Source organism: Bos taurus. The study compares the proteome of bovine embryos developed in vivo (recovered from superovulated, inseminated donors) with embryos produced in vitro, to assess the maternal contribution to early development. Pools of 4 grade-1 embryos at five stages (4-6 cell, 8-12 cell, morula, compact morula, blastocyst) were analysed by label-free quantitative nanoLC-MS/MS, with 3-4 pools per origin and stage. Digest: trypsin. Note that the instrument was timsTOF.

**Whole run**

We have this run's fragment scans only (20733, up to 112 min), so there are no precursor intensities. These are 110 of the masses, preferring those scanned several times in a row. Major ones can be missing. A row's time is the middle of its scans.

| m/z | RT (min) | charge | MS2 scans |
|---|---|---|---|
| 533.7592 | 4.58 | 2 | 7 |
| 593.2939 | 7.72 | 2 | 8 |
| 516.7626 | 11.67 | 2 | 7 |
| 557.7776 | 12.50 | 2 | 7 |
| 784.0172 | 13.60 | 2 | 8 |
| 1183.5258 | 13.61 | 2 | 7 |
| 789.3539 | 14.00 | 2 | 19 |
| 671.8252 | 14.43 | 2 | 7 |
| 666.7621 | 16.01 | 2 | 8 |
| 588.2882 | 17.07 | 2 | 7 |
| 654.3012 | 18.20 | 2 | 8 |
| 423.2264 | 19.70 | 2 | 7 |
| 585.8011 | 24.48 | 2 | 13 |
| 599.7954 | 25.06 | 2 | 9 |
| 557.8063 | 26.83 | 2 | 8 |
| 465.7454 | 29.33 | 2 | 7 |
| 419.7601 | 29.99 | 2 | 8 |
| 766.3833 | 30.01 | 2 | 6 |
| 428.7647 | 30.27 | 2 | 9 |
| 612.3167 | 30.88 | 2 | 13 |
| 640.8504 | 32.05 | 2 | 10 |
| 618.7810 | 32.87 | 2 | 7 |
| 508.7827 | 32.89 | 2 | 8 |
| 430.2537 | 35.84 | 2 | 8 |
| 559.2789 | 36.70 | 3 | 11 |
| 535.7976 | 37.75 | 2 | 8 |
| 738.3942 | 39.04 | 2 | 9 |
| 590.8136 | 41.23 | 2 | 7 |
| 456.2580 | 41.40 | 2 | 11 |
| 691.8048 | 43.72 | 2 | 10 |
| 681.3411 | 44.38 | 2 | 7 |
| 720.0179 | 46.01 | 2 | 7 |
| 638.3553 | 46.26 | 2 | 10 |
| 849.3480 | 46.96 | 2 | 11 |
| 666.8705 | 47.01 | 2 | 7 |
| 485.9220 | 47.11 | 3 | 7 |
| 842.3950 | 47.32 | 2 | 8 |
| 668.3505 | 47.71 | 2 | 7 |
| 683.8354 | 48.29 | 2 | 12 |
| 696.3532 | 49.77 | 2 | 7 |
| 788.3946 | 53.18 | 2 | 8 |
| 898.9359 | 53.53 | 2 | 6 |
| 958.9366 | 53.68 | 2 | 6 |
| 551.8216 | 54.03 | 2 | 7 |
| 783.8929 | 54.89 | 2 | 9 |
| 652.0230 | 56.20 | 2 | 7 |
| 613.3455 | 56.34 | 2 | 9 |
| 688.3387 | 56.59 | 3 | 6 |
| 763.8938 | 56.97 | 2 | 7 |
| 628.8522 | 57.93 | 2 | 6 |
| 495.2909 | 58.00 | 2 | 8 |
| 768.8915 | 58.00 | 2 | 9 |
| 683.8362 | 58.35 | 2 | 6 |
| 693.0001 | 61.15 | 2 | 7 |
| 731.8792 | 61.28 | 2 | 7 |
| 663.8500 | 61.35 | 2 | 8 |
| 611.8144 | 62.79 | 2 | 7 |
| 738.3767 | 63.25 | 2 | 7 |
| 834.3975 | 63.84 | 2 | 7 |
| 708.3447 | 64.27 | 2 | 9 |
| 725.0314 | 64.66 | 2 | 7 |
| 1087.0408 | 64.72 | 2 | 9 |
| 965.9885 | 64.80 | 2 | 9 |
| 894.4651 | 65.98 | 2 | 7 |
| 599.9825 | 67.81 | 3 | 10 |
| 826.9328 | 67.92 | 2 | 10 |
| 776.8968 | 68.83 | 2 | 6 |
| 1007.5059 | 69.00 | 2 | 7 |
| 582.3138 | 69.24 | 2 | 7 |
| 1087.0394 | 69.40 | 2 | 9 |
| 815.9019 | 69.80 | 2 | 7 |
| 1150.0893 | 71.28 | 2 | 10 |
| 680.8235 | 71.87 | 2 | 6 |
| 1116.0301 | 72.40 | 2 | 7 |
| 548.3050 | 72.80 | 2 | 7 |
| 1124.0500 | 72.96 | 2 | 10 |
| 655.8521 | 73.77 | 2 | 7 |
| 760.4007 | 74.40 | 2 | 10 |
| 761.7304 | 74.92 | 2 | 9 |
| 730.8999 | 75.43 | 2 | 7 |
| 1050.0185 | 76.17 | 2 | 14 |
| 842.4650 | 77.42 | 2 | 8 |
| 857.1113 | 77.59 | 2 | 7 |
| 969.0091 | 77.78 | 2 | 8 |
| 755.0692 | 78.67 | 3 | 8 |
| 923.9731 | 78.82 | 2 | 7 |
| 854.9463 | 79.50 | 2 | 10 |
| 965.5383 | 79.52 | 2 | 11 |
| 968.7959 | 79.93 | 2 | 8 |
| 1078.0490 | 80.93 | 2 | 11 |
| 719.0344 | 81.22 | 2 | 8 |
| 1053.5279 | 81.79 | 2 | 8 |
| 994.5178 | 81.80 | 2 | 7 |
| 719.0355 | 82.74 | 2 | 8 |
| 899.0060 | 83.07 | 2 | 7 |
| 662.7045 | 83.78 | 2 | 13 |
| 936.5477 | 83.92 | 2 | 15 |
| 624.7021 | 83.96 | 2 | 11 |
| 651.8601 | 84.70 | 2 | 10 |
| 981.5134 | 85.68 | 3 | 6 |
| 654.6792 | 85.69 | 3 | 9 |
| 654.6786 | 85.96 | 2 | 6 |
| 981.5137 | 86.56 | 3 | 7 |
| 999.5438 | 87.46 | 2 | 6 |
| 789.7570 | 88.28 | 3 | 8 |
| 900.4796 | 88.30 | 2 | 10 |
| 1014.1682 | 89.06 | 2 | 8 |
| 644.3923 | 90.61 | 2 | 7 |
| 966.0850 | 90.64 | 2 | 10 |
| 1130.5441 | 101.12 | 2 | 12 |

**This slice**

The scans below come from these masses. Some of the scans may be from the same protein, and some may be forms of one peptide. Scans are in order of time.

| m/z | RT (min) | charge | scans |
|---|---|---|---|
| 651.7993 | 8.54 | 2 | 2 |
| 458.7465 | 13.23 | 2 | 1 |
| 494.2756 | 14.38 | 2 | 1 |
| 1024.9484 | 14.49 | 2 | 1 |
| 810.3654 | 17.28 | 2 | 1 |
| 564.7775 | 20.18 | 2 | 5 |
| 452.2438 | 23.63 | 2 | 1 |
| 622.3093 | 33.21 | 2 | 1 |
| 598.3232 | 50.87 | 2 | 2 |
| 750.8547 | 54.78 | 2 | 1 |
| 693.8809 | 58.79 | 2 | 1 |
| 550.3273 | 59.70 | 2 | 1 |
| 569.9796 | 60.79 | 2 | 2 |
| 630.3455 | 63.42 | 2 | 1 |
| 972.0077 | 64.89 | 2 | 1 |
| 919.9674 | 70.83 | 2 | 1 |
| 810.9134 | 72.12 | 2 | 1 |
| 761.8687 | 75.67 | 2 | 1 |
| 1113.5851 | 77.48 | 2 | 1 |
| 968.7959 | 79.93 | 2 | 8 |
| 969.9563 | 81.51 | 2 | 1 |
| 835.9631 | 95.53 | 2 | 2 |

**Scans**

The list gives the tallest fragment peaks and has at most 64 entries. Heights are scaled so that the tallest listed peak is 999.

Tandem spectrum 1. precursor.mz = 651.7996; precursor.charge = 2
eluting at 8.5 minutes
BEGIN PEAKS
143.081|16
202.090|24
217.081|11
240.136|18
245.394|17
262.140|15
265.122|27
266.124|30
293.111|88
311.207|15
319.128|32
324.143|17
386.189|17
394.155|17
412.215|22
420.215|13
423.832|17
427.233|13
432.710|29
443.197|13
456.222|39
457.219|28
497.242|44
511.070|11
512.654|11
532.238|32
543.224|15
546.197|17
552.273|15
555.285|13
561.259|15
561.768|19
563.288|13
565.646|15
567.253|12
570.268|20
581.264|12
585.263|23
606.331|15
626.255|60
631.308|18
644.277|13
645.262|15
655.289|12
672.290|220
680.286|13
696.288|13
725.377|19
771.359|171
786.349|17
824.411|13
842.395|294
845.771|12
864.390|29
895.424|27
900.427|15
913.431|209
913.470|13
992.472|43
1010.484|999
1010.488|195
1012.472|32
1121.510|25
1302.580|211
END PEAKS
Sequence: YEPAAVSEHGDK, almost certain, 99%
Fragment ions:
143.081  internal AA
217.081  internal SE
262.140  y2
265.122  a2
293.111  b2
386.189  y7 2+
443.197  b4-H2O
456.222  y4
457.219  y9 2+
497.242  y10-NH3 2+
532.238  b5
561.259  y11-H2O 2+
567.253  y5-H2O
570.268  y11 2+
585.263  y5
631.308  b6
672.290  y6
771.359  y7
842.395  y8
895.424  y9-H2O
913.431  y9
992.472  y10-H2O
1010.488  y10
1121.510  y11-H2O

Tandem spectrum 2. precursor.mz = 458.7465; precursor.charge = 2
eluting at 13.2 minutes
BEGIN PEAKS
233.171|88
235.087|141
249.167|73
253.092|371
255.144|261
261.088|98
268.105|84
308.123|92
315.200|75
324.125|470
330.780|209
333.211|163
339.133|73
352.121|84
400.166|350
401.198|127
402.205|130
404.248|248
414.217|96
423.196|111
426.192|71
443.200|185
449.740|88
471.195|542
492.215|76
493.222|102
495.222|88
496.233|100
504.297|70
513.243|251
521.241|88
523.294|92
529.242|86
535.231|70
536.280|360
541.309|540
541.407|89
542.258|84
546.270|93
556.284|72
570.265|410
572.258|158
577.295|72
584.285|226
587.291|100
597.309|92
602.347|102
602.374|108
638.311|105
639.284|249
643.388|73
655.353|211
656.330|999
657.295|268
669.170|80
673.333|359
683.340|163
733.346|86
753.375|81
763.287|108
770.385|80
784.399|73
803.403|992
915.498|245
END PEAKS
Sequence: LFDHAVSK, almost certain, 99%
Fragment ions:
315.200  y3-H2O
333.211  y3
402.205  y7 2+
404.248  y4
423.196  internal DHAV
449.740  precursor-H2O 2+
471.195  internal FDHA
513.243  b4
523.294  y5-H2O
541.309  y5
556.284  a5
584.285  b5
655.353  a6
656.330  y6
683.340  b6
770.385  b7
803.403  y7

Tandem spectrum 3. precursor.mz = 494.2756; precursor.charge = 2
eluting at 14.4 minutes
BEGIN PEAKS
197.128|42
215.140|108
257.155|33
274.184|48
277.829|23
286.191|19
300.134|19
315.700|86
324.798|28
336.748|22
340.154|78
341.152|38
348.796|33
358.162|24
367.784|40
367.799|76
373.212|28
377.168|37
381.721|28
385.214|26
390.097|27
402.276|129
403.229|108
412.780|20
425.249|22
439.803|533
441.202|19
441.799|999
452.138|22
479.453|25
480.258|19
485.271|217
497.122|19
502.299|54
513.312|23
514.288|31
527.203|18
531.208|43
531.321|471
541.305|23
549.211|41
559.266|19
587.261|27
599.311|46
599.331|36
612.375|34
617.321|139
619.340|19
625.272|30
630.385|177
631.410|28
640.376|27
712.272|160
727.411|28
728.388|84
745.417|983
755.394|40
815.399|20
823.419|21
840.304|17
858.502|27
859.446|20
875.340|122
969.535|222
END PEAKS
Sequence: EIDVEVRK, almost certain, 99%
Fragment ions:
215.140  a2
286.191  y2-NH3
315.700  y5 2+
340.154  b3-H2O
358.162  b3
373.212  y6 2+
385.214  internal EVR
402.276  y3
485.271  precursor-H2O 2+
513.312  y4-H2O
531.321  y4
612.375  y5-H2O
630.385  y5
727.411  y6-H2O
728.388  y6-NH3
745.417  y6
823.419  b7-H2O
858.502  y7

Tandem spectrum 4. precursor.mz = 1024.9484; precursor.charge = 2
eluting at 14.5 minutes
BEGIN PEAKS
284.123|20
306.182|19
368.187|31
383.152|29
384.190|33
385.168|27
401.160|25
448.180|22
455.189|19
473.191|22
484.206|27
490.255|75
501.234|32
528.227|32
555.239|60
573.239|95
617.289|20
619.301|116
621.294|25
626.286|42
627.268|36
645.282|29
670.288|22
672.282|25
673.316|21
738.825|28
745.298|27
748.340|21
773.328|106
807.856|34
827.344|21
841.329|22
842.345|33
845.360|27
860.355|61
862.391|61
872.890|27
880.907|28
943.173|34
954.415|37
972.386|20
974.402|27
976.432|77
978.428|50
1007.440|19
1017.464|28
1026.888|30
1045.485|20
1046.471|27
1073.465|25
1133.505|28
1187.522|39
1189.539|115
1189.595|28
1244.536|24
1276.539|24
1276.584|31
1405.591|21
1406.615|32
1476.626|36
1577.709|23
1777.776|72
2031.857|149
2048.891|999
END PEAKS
Sequence: AAEEATAESGGVNGGEEQGTGK, almost certain, 99%
Fragment ions:
383.152  b4-H2O
401.160  b4
490.255  y5
555.239  b6-H2O
619.301  y6
626.286  b7-H2O
738.825  y16 2+
748.340  y7
773.328  b8
842.345  b9-H2O
845.360  y9-NH3
860.355  b9
862.391  y9
974.402  b11
976.432  y10
1073.465  b12
1187.522  b13
1189.539  y13
1244.536  b14
1276.584  y14
1405.591  y15
1577.709  y17
1777.776  y19
2048.891  precursor

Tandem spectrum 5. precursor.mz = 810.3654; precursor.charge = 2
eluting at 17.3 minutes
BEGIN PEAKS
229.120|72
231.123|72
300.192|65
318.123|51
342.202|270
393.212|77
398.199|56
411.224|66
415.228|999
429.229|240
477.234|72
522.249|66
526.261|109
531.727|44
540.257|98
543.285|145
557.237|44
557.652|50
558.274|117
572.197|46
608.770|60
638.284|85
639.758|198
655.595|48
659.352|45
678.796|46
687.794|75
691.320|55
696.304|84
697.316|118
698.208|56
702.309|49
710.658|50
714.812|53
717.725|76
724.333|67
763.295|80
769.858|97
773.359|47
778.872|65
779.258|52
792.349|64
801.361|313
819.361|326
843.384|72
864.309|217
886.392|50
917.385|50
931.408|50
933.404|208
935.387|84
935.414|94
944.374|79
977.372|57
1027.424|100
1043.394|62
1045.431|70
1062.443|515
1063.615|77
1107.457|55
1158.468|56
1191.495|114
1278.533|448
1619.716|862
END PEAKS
Sequence: EVLSEENEM(ox)QPNGK, almost certain, 99%
Fragment ions:
229.120  b2
300.192  internal VLS
342.202  b3
398.199  y4-NH3
411.224  b4-H2O
415.228  y4
429.229  b4
526.261  y5-NH3
531.727  y9 2+
540.257  b5-H2O
543.285  y5
558.274  b5
639.758  y11 2+
687.794  y12-NH3 2+
696.304  y12 2+
773.359  a7
801.361  b7
819.361  y7
933.404  y8
1045.431  y9-NH3
1062.443  y9
1191.495  y10
1278.533  y11
1619.716  precursor

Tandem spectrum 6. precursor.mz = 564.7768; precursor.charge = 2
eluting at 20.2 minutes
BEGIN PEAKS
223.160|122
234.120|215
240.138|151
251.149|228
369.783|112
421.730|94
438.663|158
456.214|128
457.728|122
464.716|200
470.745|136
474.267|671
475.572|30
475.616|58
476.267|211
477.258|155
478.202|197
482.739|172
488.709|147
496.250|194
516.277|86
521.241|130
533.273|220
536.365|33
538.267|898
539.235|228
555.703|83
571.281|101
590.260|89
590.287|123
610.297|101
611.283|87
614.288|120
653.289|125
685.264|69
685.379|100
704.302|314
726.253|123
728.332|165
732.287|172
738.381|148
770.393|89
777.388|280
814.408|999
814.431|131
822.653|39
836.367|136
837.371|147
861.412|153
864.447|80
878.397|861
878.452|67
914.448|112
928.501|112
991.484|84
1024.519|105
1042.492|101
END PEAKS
Sequence: HLPQDPM(ox)FK, almost certain, 98%
Fragment ions:
223.160  a2
251.149  b2
474.267  y4-CH4SO
476.267  b4
496.250  y8 2+
521.241  y4-NH3
538.267  y4
653.289  y5
814.408  y7-CH4SO
878.397  y7
991.484  y8

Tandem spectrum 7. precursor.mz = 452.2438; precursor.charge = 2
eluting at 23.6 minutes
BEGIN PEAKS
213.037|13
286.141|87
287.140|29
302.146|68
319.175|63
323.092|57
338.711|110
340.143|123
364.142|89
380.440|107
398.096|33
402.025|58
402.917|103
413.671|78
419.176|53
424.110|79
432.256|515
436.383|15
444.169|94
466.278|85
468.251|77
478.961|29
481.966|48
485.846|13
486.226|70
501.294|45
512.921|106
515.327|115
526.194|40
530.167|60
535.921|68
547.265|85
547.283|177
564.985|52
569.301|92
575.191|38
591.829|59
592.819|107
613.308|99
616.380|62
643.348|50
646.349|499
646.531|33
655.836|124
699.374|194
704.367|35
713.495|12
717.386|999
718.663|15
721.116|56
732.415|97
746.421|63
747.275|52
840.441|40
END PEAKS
Sequence: SVAVDLGSR, almost certain, 99%
Fragment ions:
286.141  internal AVD
302.146  y3-NH3
319.175  y3
432.256  y4
547.283  y5
646.349  y6
699.374  y7-H2O
717.386  y7

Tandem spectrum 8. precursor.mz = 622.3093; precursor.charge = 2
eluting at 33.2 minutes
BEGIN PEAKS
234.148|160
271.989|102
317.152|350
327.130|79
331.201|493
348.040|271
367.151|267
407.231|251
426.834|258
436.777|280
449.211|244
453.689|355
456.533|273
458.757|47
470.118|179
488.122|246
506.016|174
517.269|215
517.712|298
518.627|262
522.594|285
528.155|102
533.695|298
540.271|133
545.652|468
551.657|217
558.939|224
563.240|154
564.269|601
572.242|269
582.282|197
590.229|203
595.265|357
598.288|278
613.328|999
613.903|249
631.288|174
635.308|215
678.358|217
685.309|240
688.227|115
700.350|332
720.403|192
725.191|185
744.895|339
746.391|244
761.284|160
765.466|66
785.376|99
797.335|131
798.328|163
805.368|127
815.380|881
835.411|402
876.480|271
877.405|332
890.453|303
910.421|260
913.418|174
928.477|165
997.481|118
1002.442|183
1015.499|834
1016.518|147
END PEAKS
Sequence: DLSLDSPGQPSK, almost certain, 99%
Fragment ions:
234.148  y2
331.201  y3
613.328  y6
631.288  b6
700.350  y7
785.376  b8
815.380  y8
913.418  b9
928.477  y9
997.481  y10-H2O
1015.499  y10

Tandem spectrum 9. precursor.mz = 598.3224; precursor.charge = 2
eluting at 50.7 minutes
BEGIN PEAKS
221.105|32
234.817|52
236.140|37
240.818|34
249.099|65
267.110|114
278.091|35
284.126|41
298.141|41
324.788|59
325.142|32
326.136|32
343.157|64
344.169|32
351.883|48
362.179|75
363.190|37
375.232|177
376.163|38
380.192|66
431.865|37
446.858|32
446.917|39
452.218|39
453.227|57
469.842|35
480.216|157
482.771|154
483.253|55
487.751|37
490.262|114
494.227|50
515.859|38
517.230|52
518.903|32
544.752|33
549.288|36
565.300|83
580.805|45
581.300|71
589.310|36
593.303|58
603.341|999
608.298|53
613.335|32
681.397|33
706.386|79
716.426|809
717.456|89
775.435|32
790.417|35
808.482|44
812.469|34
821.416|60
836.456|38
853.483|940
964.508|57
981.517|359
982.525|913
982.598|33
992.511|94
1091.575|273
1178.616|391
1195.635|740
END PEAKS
Sequence: NVEHILDSLR, almost certain, 99%
Fragment ions:
326.136  b3-NH3
343.157  b3
362.179  internal EHI-H2O
375.232  y3
380.192  internal EHI
480.216  b4
482.771  y8-H2O 2+
483.253  y8-NH3 2+
490.262  y4
589.310  precursor-H2O 2+
593.303  b5
603.341  y5
706.386  b6
716.426  y6
821.416  b7
836.456  y7-NH3
853.483  y7
964.508  y8-H2O
982.525  y8
1195.635  precursor

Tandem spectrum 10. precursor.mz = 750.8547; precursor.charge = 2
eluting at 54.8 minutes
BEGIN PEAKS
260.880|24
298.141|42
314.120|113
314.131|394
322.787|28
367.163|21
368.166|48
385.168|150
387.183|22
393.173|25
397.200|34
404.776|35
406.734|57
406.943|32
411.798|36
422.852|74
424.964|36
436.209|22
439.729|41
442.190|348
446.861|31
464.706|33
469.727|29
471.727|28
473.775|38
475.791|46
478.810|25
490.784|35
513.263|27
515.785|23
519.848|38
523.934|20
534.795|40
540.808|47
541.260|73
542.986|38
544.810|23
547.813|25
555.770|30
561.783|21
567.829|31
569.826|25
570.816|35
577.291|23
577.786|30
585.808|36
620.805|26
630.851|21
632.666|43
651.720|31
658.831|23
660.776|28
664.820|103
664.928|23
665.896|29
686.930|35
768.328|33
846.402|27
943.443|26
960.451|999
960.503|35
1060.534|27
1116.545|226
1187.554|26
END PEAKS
Sequence: (ac)-AEAAGVPAESLAGC(cam)R, highly likely, 90%
Fragment ions:
314.131  b3
367.163  b4-H2O
385.168  b4
442.190  b5
471.727  y9-H2O 2+
513.263  a6
541.260  b6
620.805  y13-H2O 2+
960.451  y9
1116.545  y11

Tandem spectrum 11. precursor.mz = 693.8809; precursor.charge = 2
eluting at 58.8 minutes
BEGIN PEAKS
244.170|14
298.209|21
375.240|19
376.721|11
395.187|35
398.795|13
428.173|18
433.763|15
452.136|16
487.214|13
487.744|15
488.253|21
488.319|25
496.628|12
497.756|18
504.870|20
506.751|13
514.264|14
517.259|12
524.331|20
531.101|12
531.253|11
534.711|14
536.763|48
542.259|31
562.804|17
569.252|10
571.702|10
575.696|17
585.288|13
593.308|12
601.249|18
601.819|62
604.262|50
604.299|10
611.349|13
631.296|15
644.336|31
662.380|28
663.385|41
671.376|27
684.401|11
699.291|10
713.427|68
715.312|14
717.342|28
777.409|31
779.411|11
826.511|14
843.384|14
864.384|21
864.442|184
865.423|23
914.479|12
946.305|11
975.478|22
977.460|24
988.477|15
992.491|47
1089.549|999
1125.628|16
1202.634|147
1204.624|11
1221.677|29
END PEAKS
Sequence: LALPQSDSSLLSR, almost certain, 99%
Fragment ions:
298.209  b3
375.240  y3
428.173  internal PQSD
487.744  y9-H2O 2+
488.319  y4
536.763  y10-NH3 2+
593.308  y11-NH3 2+
601.819  y11 2+
662.380  y6
777.409  y7
864.442  y8
975.478  y9-NH3
992.491  y9
1089.549  y10
1125.628  b11
1202.634  y11

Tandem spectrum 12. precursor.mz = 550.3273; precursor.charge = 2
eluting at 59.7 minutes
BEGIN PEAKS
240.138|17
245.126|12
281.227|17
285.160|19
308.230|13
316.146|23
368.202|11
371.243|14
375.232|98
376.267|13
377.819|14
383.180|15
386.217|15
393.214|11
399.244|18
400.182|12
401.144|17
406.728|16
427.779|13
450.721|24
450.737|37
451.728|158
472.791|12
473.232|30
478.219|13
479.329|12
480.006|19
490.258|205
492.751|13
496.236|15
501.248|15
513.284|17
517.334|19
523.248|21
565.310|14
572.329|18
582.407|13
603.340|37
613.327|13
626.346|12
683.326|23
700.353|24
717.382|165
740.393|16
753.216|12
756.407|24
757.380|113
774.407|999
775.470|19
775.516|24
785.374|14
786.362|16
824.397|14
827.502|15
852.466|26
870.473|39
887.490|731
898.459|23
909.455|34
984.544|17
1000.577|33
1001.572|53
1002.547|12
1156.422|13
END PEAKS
Sequence: VLIGNIDLSR, almost certain, 99%
Fragment ions:
245.126  y2-NH3
308.230  b3-H2O
316.146  internal DLS
375.232  y3
400.182  internal GNID
473.232  y4-NH3
490.258  y4
603.340  y5
700.353  y6-NH3
717.382  y6
756.407  y7-H2O
757.380  y7-NH3
774.407  y7
870.473  y8-NH3
887.490  y8
1000.577  y9

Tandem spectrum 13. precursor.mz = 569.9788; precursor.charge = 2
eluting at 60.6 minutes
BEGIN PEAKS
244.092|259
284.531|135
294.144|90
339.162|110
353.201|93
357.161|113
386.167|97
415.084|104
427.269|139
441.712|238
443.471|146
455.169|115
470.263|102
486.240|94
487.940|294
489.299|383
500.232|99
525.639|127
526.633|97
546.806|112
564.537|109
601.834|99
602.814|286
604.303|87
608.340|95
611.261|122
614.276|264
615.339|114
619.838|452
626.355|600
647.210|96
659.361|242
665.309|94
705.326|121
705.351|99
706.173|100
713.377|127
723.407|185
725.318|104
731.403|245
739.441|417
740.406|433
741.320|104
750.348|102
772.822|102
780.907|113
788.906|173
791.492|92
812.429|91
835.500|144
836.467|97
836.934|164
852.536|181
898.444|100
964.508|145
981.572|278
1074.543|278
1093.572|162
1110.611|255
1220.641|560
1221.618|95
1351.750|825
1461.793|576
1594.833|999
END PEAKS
Sequence: no reliable match

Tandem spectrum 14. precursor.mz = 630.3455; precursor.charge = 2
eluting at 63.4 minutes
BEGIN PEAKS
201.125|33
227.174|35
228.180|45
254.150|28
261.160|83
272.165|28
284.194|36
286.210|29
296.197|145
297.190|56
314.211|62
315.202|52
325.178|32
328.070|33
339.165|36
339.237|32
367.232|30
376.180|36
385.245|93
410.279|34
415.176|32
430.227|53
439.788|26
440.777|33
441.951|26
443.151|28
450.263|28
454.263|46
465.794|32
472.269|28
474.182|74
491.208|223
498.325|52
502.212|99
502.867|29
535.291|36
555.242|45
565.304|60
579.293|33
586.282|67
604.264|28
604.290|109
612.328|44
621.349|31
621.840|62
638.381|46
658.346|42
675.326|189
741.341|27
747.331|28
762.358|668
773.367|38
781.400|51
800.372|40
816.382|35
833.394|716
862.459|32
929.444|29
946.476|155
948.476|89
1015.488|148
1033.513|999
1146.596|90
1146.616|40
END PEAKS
Sequence: LLSLASALDDNK, almost certain, 99%
Fragment ions:
227.174  b2
286.210  a3
296.197  b3-H2O
376.180  y3
385.245  internal LSLA
415.176  internal ALDD
474.182  y4-NH3
491.208  y4
498.325  b5
586.282  y5-H2O
604.290  y5
638.381  b7-H2O
675.326  y6
762.358  y7
833.394  y8
929.444  y9-NH3
946.476  y9
1015.488  y10-H2O
1033.513  y10
1146.596  y11

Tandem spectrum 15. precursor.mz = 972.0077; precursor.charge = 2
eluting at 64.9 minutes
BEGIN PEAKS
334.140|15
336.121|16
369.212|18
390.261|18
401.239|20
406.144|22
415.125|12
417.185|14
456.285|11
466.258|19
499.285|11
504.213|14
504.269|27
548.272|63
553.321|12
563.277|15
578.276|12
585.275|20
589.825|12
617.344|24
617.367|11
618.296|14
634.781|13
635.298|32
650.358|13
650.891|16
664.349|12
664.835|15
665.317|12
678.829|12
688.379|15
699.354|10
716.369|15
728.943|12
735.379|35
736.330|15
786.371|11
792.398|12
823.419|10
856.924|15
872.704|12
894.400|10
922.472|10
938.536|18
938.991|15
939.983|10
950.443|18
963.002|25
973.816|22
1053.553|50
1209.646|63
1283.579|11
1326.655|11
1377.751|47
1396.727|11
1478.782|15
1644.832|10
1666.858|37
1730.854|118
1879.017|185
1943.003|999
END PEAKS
Sequence: VISTM(ox)SVGVDHLALDEIK, almost certain, 99%
Fragment ions:
334.140  internal M(ox)SV
336.121  internal STM(ox)
401.239  b4
504.269  y4
548.272  b5
617.344  y5
635.298  b6
688.379  y6
716.369  b7-H2O
856.924  y16-H2O 2+
922.472  y17 2+
938.536  y8
963.002  precursor-H2O 2+
1053.553  y9
1209.646  y11
1326.655  b13
1377.751  y13-H2O
1478.782  y14-CH4SO
1666.858  y16-CH4SO
1730.854  y16
1943.003  precursor

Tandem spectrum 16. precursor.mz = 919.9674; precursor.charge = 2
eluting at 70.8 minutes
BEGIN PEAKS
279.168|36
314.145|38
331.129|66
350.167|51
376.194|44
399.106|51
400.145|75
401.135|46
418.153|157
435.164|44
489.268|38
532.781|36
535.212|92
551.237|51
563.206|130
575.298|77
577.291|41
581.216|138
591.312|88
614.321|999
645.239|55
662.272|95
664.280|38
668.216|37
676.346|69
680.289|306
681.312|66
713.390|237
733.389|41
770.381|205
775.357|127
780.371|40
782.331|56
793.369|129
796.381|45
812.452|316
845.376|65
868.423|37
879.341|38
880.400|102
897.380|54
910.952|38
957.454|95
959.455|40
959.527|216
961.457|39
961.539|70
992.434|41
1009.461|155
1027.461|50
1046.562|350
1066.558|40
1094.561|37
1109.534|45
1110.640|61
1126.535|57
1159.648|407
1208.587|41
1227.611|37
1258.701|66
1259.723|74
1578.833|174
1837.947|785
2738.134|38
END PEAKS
Sequence: SDQSYVISFVVPNQQK, almost certain, 99%
Fragment ions:
331.129  b3
350.167  internal SYV
400.145  b4-H2O
401.135  b4-NH3
418.153  b4
563.206  b5-H2O
581.216  b5
614.321  y5
662.272  b6-H2O
680.289  b6
713.390  y6
775.357  b7-H2O
793.369  b7
812.452  y7
880.400  b8
910.952  precursor-H2O 2+
959.527  y8
1009.461  b9-H2O
1027.461  b9
1046.562  y9
1109.534  b10-NH3
1126.535  b10
1159.648  y10
1208.587  b11-NH3
1258.701  y11

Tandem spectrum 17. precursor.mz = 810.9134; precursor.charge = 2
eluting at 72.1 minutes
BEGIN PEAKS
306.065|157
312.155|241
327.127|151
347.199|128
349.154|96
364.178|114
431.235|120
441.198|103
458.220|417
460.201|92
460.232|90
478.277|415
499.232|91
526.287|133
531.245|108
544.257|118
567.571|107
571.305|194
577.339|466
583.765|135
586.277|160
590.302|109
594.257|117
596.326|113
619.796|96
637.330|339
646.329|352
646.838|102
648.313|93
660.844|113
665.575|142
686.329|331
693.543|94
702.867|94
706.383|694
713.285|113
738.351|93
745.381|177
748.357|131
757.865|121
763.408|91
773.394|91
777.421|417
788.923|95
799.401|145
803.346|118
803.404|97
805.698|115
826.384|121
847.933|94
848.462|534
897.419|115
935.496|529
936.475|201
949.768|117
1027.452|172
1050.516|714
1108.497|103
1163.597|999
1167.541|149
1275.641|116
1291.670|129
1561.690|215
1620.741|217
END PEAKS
Sequence: DTLQLDSAAEVGFVR, almost certain, 99%
Fragment ions:
312.155  b3-H2O
441.198  b4-NH3
458.220  b4
478.277  y4
571.305  b5
577.339  y5
637.330  y12-H2O 2+
646.329  y12 2+
686.329  b6
702.867  y13 2+
706.383  y6
777.421  y7
826.384  b8-H2O
848.462  y8
897.419  b9-H2O
935.496  y9
1027.452  b10-NH3
1050.516  y10
1163.597  y11
1291.670  y12

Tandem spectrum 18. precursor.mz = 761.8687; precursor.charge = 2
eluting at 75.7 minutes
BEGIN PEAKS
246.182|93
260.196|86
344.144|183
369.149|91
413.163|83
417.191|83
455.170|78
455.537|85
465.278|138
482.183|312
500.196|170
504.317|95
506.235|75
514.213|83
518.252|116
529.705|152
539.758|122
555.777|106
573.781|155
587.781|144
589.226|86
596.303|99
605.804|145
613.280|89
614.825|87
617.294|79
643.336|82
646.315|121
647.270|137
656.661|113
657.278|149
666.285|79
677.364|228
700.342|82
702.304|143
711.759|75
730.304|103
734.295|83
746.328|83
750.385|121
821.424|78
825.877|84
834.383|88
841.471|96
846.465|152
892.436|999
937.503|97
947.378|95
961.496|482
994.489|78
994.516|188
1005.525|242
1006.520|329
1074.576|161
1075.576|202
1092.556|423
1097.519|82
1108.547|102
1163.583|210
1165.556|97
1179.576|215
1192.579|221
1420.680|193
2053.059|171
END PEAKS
Sequence: DVESSIESDMALVK, highly likely, 90%
Fragment ions:
246.182  y2
344.144  b3
413.163  b4-H2O
500.196  b5-H2O
613.280  b6-H2O
646.315  y12-NH3 2+
892.436  y8
1005.525  y9
1092.556  y10
1179.576  y11
Probable second peptide in the scan: IITHPNFNGNTLDNDIMLIK/3 at m/z 761.73, with y2 260.196, b4 465.278, y4 504.317, y8 961.496, y9 1074.576, b10 1108.547

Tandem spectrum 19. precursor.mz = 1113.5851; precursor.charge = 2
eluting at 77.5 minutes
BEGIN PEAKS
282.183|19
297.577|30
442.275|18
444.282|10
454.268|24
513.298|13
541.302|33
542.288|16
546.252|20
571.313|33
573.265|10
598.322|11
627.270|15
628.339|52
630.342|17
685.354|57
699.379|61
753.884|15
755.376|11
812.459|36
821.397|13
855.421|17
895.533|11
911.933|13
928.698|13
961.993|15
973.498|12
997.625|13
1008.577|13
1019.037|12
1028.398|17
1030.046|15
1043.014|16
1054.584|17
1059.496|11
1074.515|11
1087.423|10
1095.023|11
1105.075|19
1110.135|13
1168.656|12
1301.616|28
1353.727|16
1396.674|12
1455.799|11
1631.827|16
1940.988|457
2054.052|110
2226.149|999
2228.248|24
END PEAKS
Sequence: TALPASGSSTGELELLAGEVPAR, almost certain, 99%
Fragment ions:
442.275  y4
454.268  b5
513.298  a6
541.302  b6
571.313  y5
598.322  b7
628.339  y6
685.354  b8
699.379  y7
812.459  y8
855.421  b10-H2O
961.993  y20-H2O 2+
1019.037  y21-NH3 2+
1054.584  y10
1059.496  b12
1105.075  precursor-NH3 2+
1301.616  b14
1353.727  y13
1396.674  b15-H2O
1940.988  y20
2054.052  y21
2226.149  precursor

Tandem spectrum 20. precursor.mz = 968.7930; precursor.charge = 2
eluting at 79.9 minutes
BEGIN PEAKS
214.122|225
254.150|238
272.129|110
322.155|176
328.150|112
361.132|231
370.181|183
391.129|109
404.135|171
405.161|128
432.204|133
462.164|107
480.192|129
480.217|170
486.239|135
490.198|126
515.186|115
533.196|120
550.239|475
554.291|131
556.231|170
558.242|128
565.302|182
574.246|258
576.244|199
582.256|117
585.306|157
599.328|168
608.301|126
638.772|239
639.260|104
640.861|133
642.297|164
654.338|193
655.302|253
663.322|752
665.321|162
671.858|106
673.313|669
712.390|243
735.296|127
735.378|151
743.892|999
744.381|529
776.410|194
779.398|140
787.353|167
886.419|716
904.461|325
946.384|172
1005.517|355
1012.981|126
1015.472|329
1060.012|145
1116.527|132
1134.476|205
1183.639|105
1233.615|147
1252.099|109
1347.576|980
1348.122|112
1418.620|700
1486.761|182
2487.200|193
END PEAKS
Sequence: unassigned

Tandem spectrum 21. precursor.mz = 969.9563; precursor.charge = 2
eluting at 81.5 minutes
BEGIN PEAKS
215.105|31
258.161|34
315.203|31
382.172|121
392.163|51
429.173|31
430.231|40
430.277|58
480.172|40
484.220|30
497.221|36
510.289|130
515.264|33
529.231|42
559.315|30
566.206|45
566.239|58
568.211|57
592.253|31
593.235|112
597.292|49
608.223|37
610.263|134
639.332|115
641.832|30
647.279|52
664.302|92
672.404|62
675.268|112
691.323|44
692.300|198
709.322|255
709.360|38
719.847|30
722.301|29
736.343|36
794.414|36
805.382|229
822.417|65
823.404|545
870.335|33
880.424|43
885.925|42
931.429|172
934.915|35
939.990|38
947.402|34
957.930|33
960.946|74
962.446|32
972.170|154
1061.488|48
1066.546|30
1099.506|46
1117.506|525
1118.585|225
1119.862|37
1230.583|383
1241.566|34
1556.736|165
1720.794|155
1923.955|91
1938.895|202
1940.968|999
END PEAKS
Sequence: AFYNNVLGEYEEYVTK, almost certain, 99%
Fragment ions:
382.172  b3
510.289  y4
592.253  b5-H2O
593.235  b5-NH3
610.263  b5
639.332  y5
691.323  b6-H2O
692.300  b6-NH3
709.322  b6
794.414  a7
805.382  b7-NH3
822.417  b7
931.429  y7
960.946  precursor-H2O 2+
1099.506  y9-H2O
1117.506  y9
1230.583  y10
1720.794  y14
1938.895  precursor

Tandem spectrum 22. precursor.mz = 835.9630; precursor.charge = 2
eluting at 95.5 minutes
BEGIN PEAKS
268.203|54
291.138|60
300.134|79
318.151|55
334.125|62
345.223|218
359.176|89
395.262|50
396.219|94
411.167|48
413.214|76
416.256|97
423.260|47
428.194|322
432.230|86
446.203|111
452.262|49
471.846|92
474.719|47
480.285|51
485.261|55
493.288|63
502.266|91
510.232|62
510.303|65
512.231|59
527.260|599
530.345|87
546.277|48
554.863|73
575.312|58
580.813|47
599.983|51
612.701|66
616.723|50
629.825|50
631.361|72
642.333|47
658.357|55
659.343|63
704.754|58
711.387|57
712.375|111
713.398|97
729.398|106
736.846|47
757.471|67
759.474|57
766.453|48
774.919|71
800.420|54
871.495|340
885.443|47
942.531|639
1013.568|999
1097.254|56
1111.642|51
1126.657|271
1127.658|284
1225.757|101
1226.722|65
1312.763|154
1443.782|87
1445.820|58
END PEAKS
Sequence: NIMSVLAADNLLAGLR, almost certain, 99%
Fragment ions:
345.223  y3
359.176  b3
416.256  y4
428.194  b4-H2O
446.203  b4
527.260  b5-H2O
658.357  b6
711.387  b7-H2O
712.375  b7-NH3
713.398  y14-H2O 2+
729.398  b7
800.420  b8
871.495  y8
942.531  y9
1013.568  y10
1126.657  y11
1127.658  y11 M+1
1312.763  y13
1443.782  y14

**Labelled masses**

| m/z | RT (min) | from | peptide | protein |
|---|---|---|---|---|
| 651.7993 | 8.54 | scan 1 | YEPAAVSEHGDK | ATP1A1 |
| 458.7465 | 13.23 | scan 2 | LFDHAVSK | ACSL4 |
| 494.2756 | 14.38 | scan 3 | EIDVEVRK | PDHA1 |
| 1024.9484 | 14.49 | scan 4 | AAEEATAESGGVNGGEEQGTGK | HNRNPUL2 |
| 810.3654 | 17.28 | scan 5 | EVLSEENEM(ox)QPNGK | ACSL4 |
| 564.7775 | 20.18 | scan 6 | HLPQDPM(ox)FK | CS |
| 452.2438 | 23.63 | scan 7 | SVAVDLGSR | PNPT1 |
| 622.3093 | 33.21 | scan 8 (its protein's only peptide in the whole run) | DLSLDSPGQPSK | MVB12A (rests on one peptide) |
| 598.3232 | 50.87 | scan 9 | NVEHILDSLR | NADK2 |
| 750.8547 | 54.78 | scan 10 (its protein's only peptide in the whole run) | (ac)-AEAAGVPAESLAGC(cam)R | EXOSC3 (rests on one peptide) |
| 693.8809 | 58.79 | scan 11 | LALPQSDSSLLSR | HEATR1 |
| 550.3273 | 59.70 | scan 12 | VLIGNIDLSR | XPNPEP2 |
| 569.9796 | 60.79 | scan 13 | unassigned | - |
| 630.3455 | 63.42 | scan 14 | LLSLASALDDNK | LETM1 |
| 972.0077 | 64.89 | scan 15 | VISTM(ox)SVGVDHLALDEIK | GRHPR |
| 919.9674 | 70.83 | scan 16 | SDQSYVISFVVPNQQK | ACSL4 |
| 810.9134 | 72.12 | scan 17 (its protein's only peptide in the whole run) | DTLQLDSAAEVGFVR | MSH2 (rests on one peptide) |
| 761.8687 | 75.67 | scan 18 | DVESSIESDMALVK | MAP4 |
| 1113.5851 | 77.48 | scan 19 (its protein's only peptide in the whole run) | TALPASGSSTGELELLAGEVPAR | EPN1 (rests on one peptide) |
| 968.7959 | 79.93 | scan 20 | unassigned | - |
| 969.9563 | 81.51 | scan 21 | AFYNNVLGEYEEYVTK | OAT |
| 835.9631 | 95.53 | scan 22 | NIMSVLAADNLLAGLR | GRHPR |

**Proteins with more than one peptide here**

- Scans 2, 5 and 16: 3 peptides of long-chain-fatty-acid--CoA ligase (ACSL4, F1MBW3). These scans cover residues 84-91, 102-115 and 609-624 of its 713 residues.
- Scans 15 and 22: 2 peptides of Glyoxylate reductase/hydroxypyruvate reductase (GRHPR, F1MB84). These scans cover residues 77-94 and 303-318 of its 328 residues.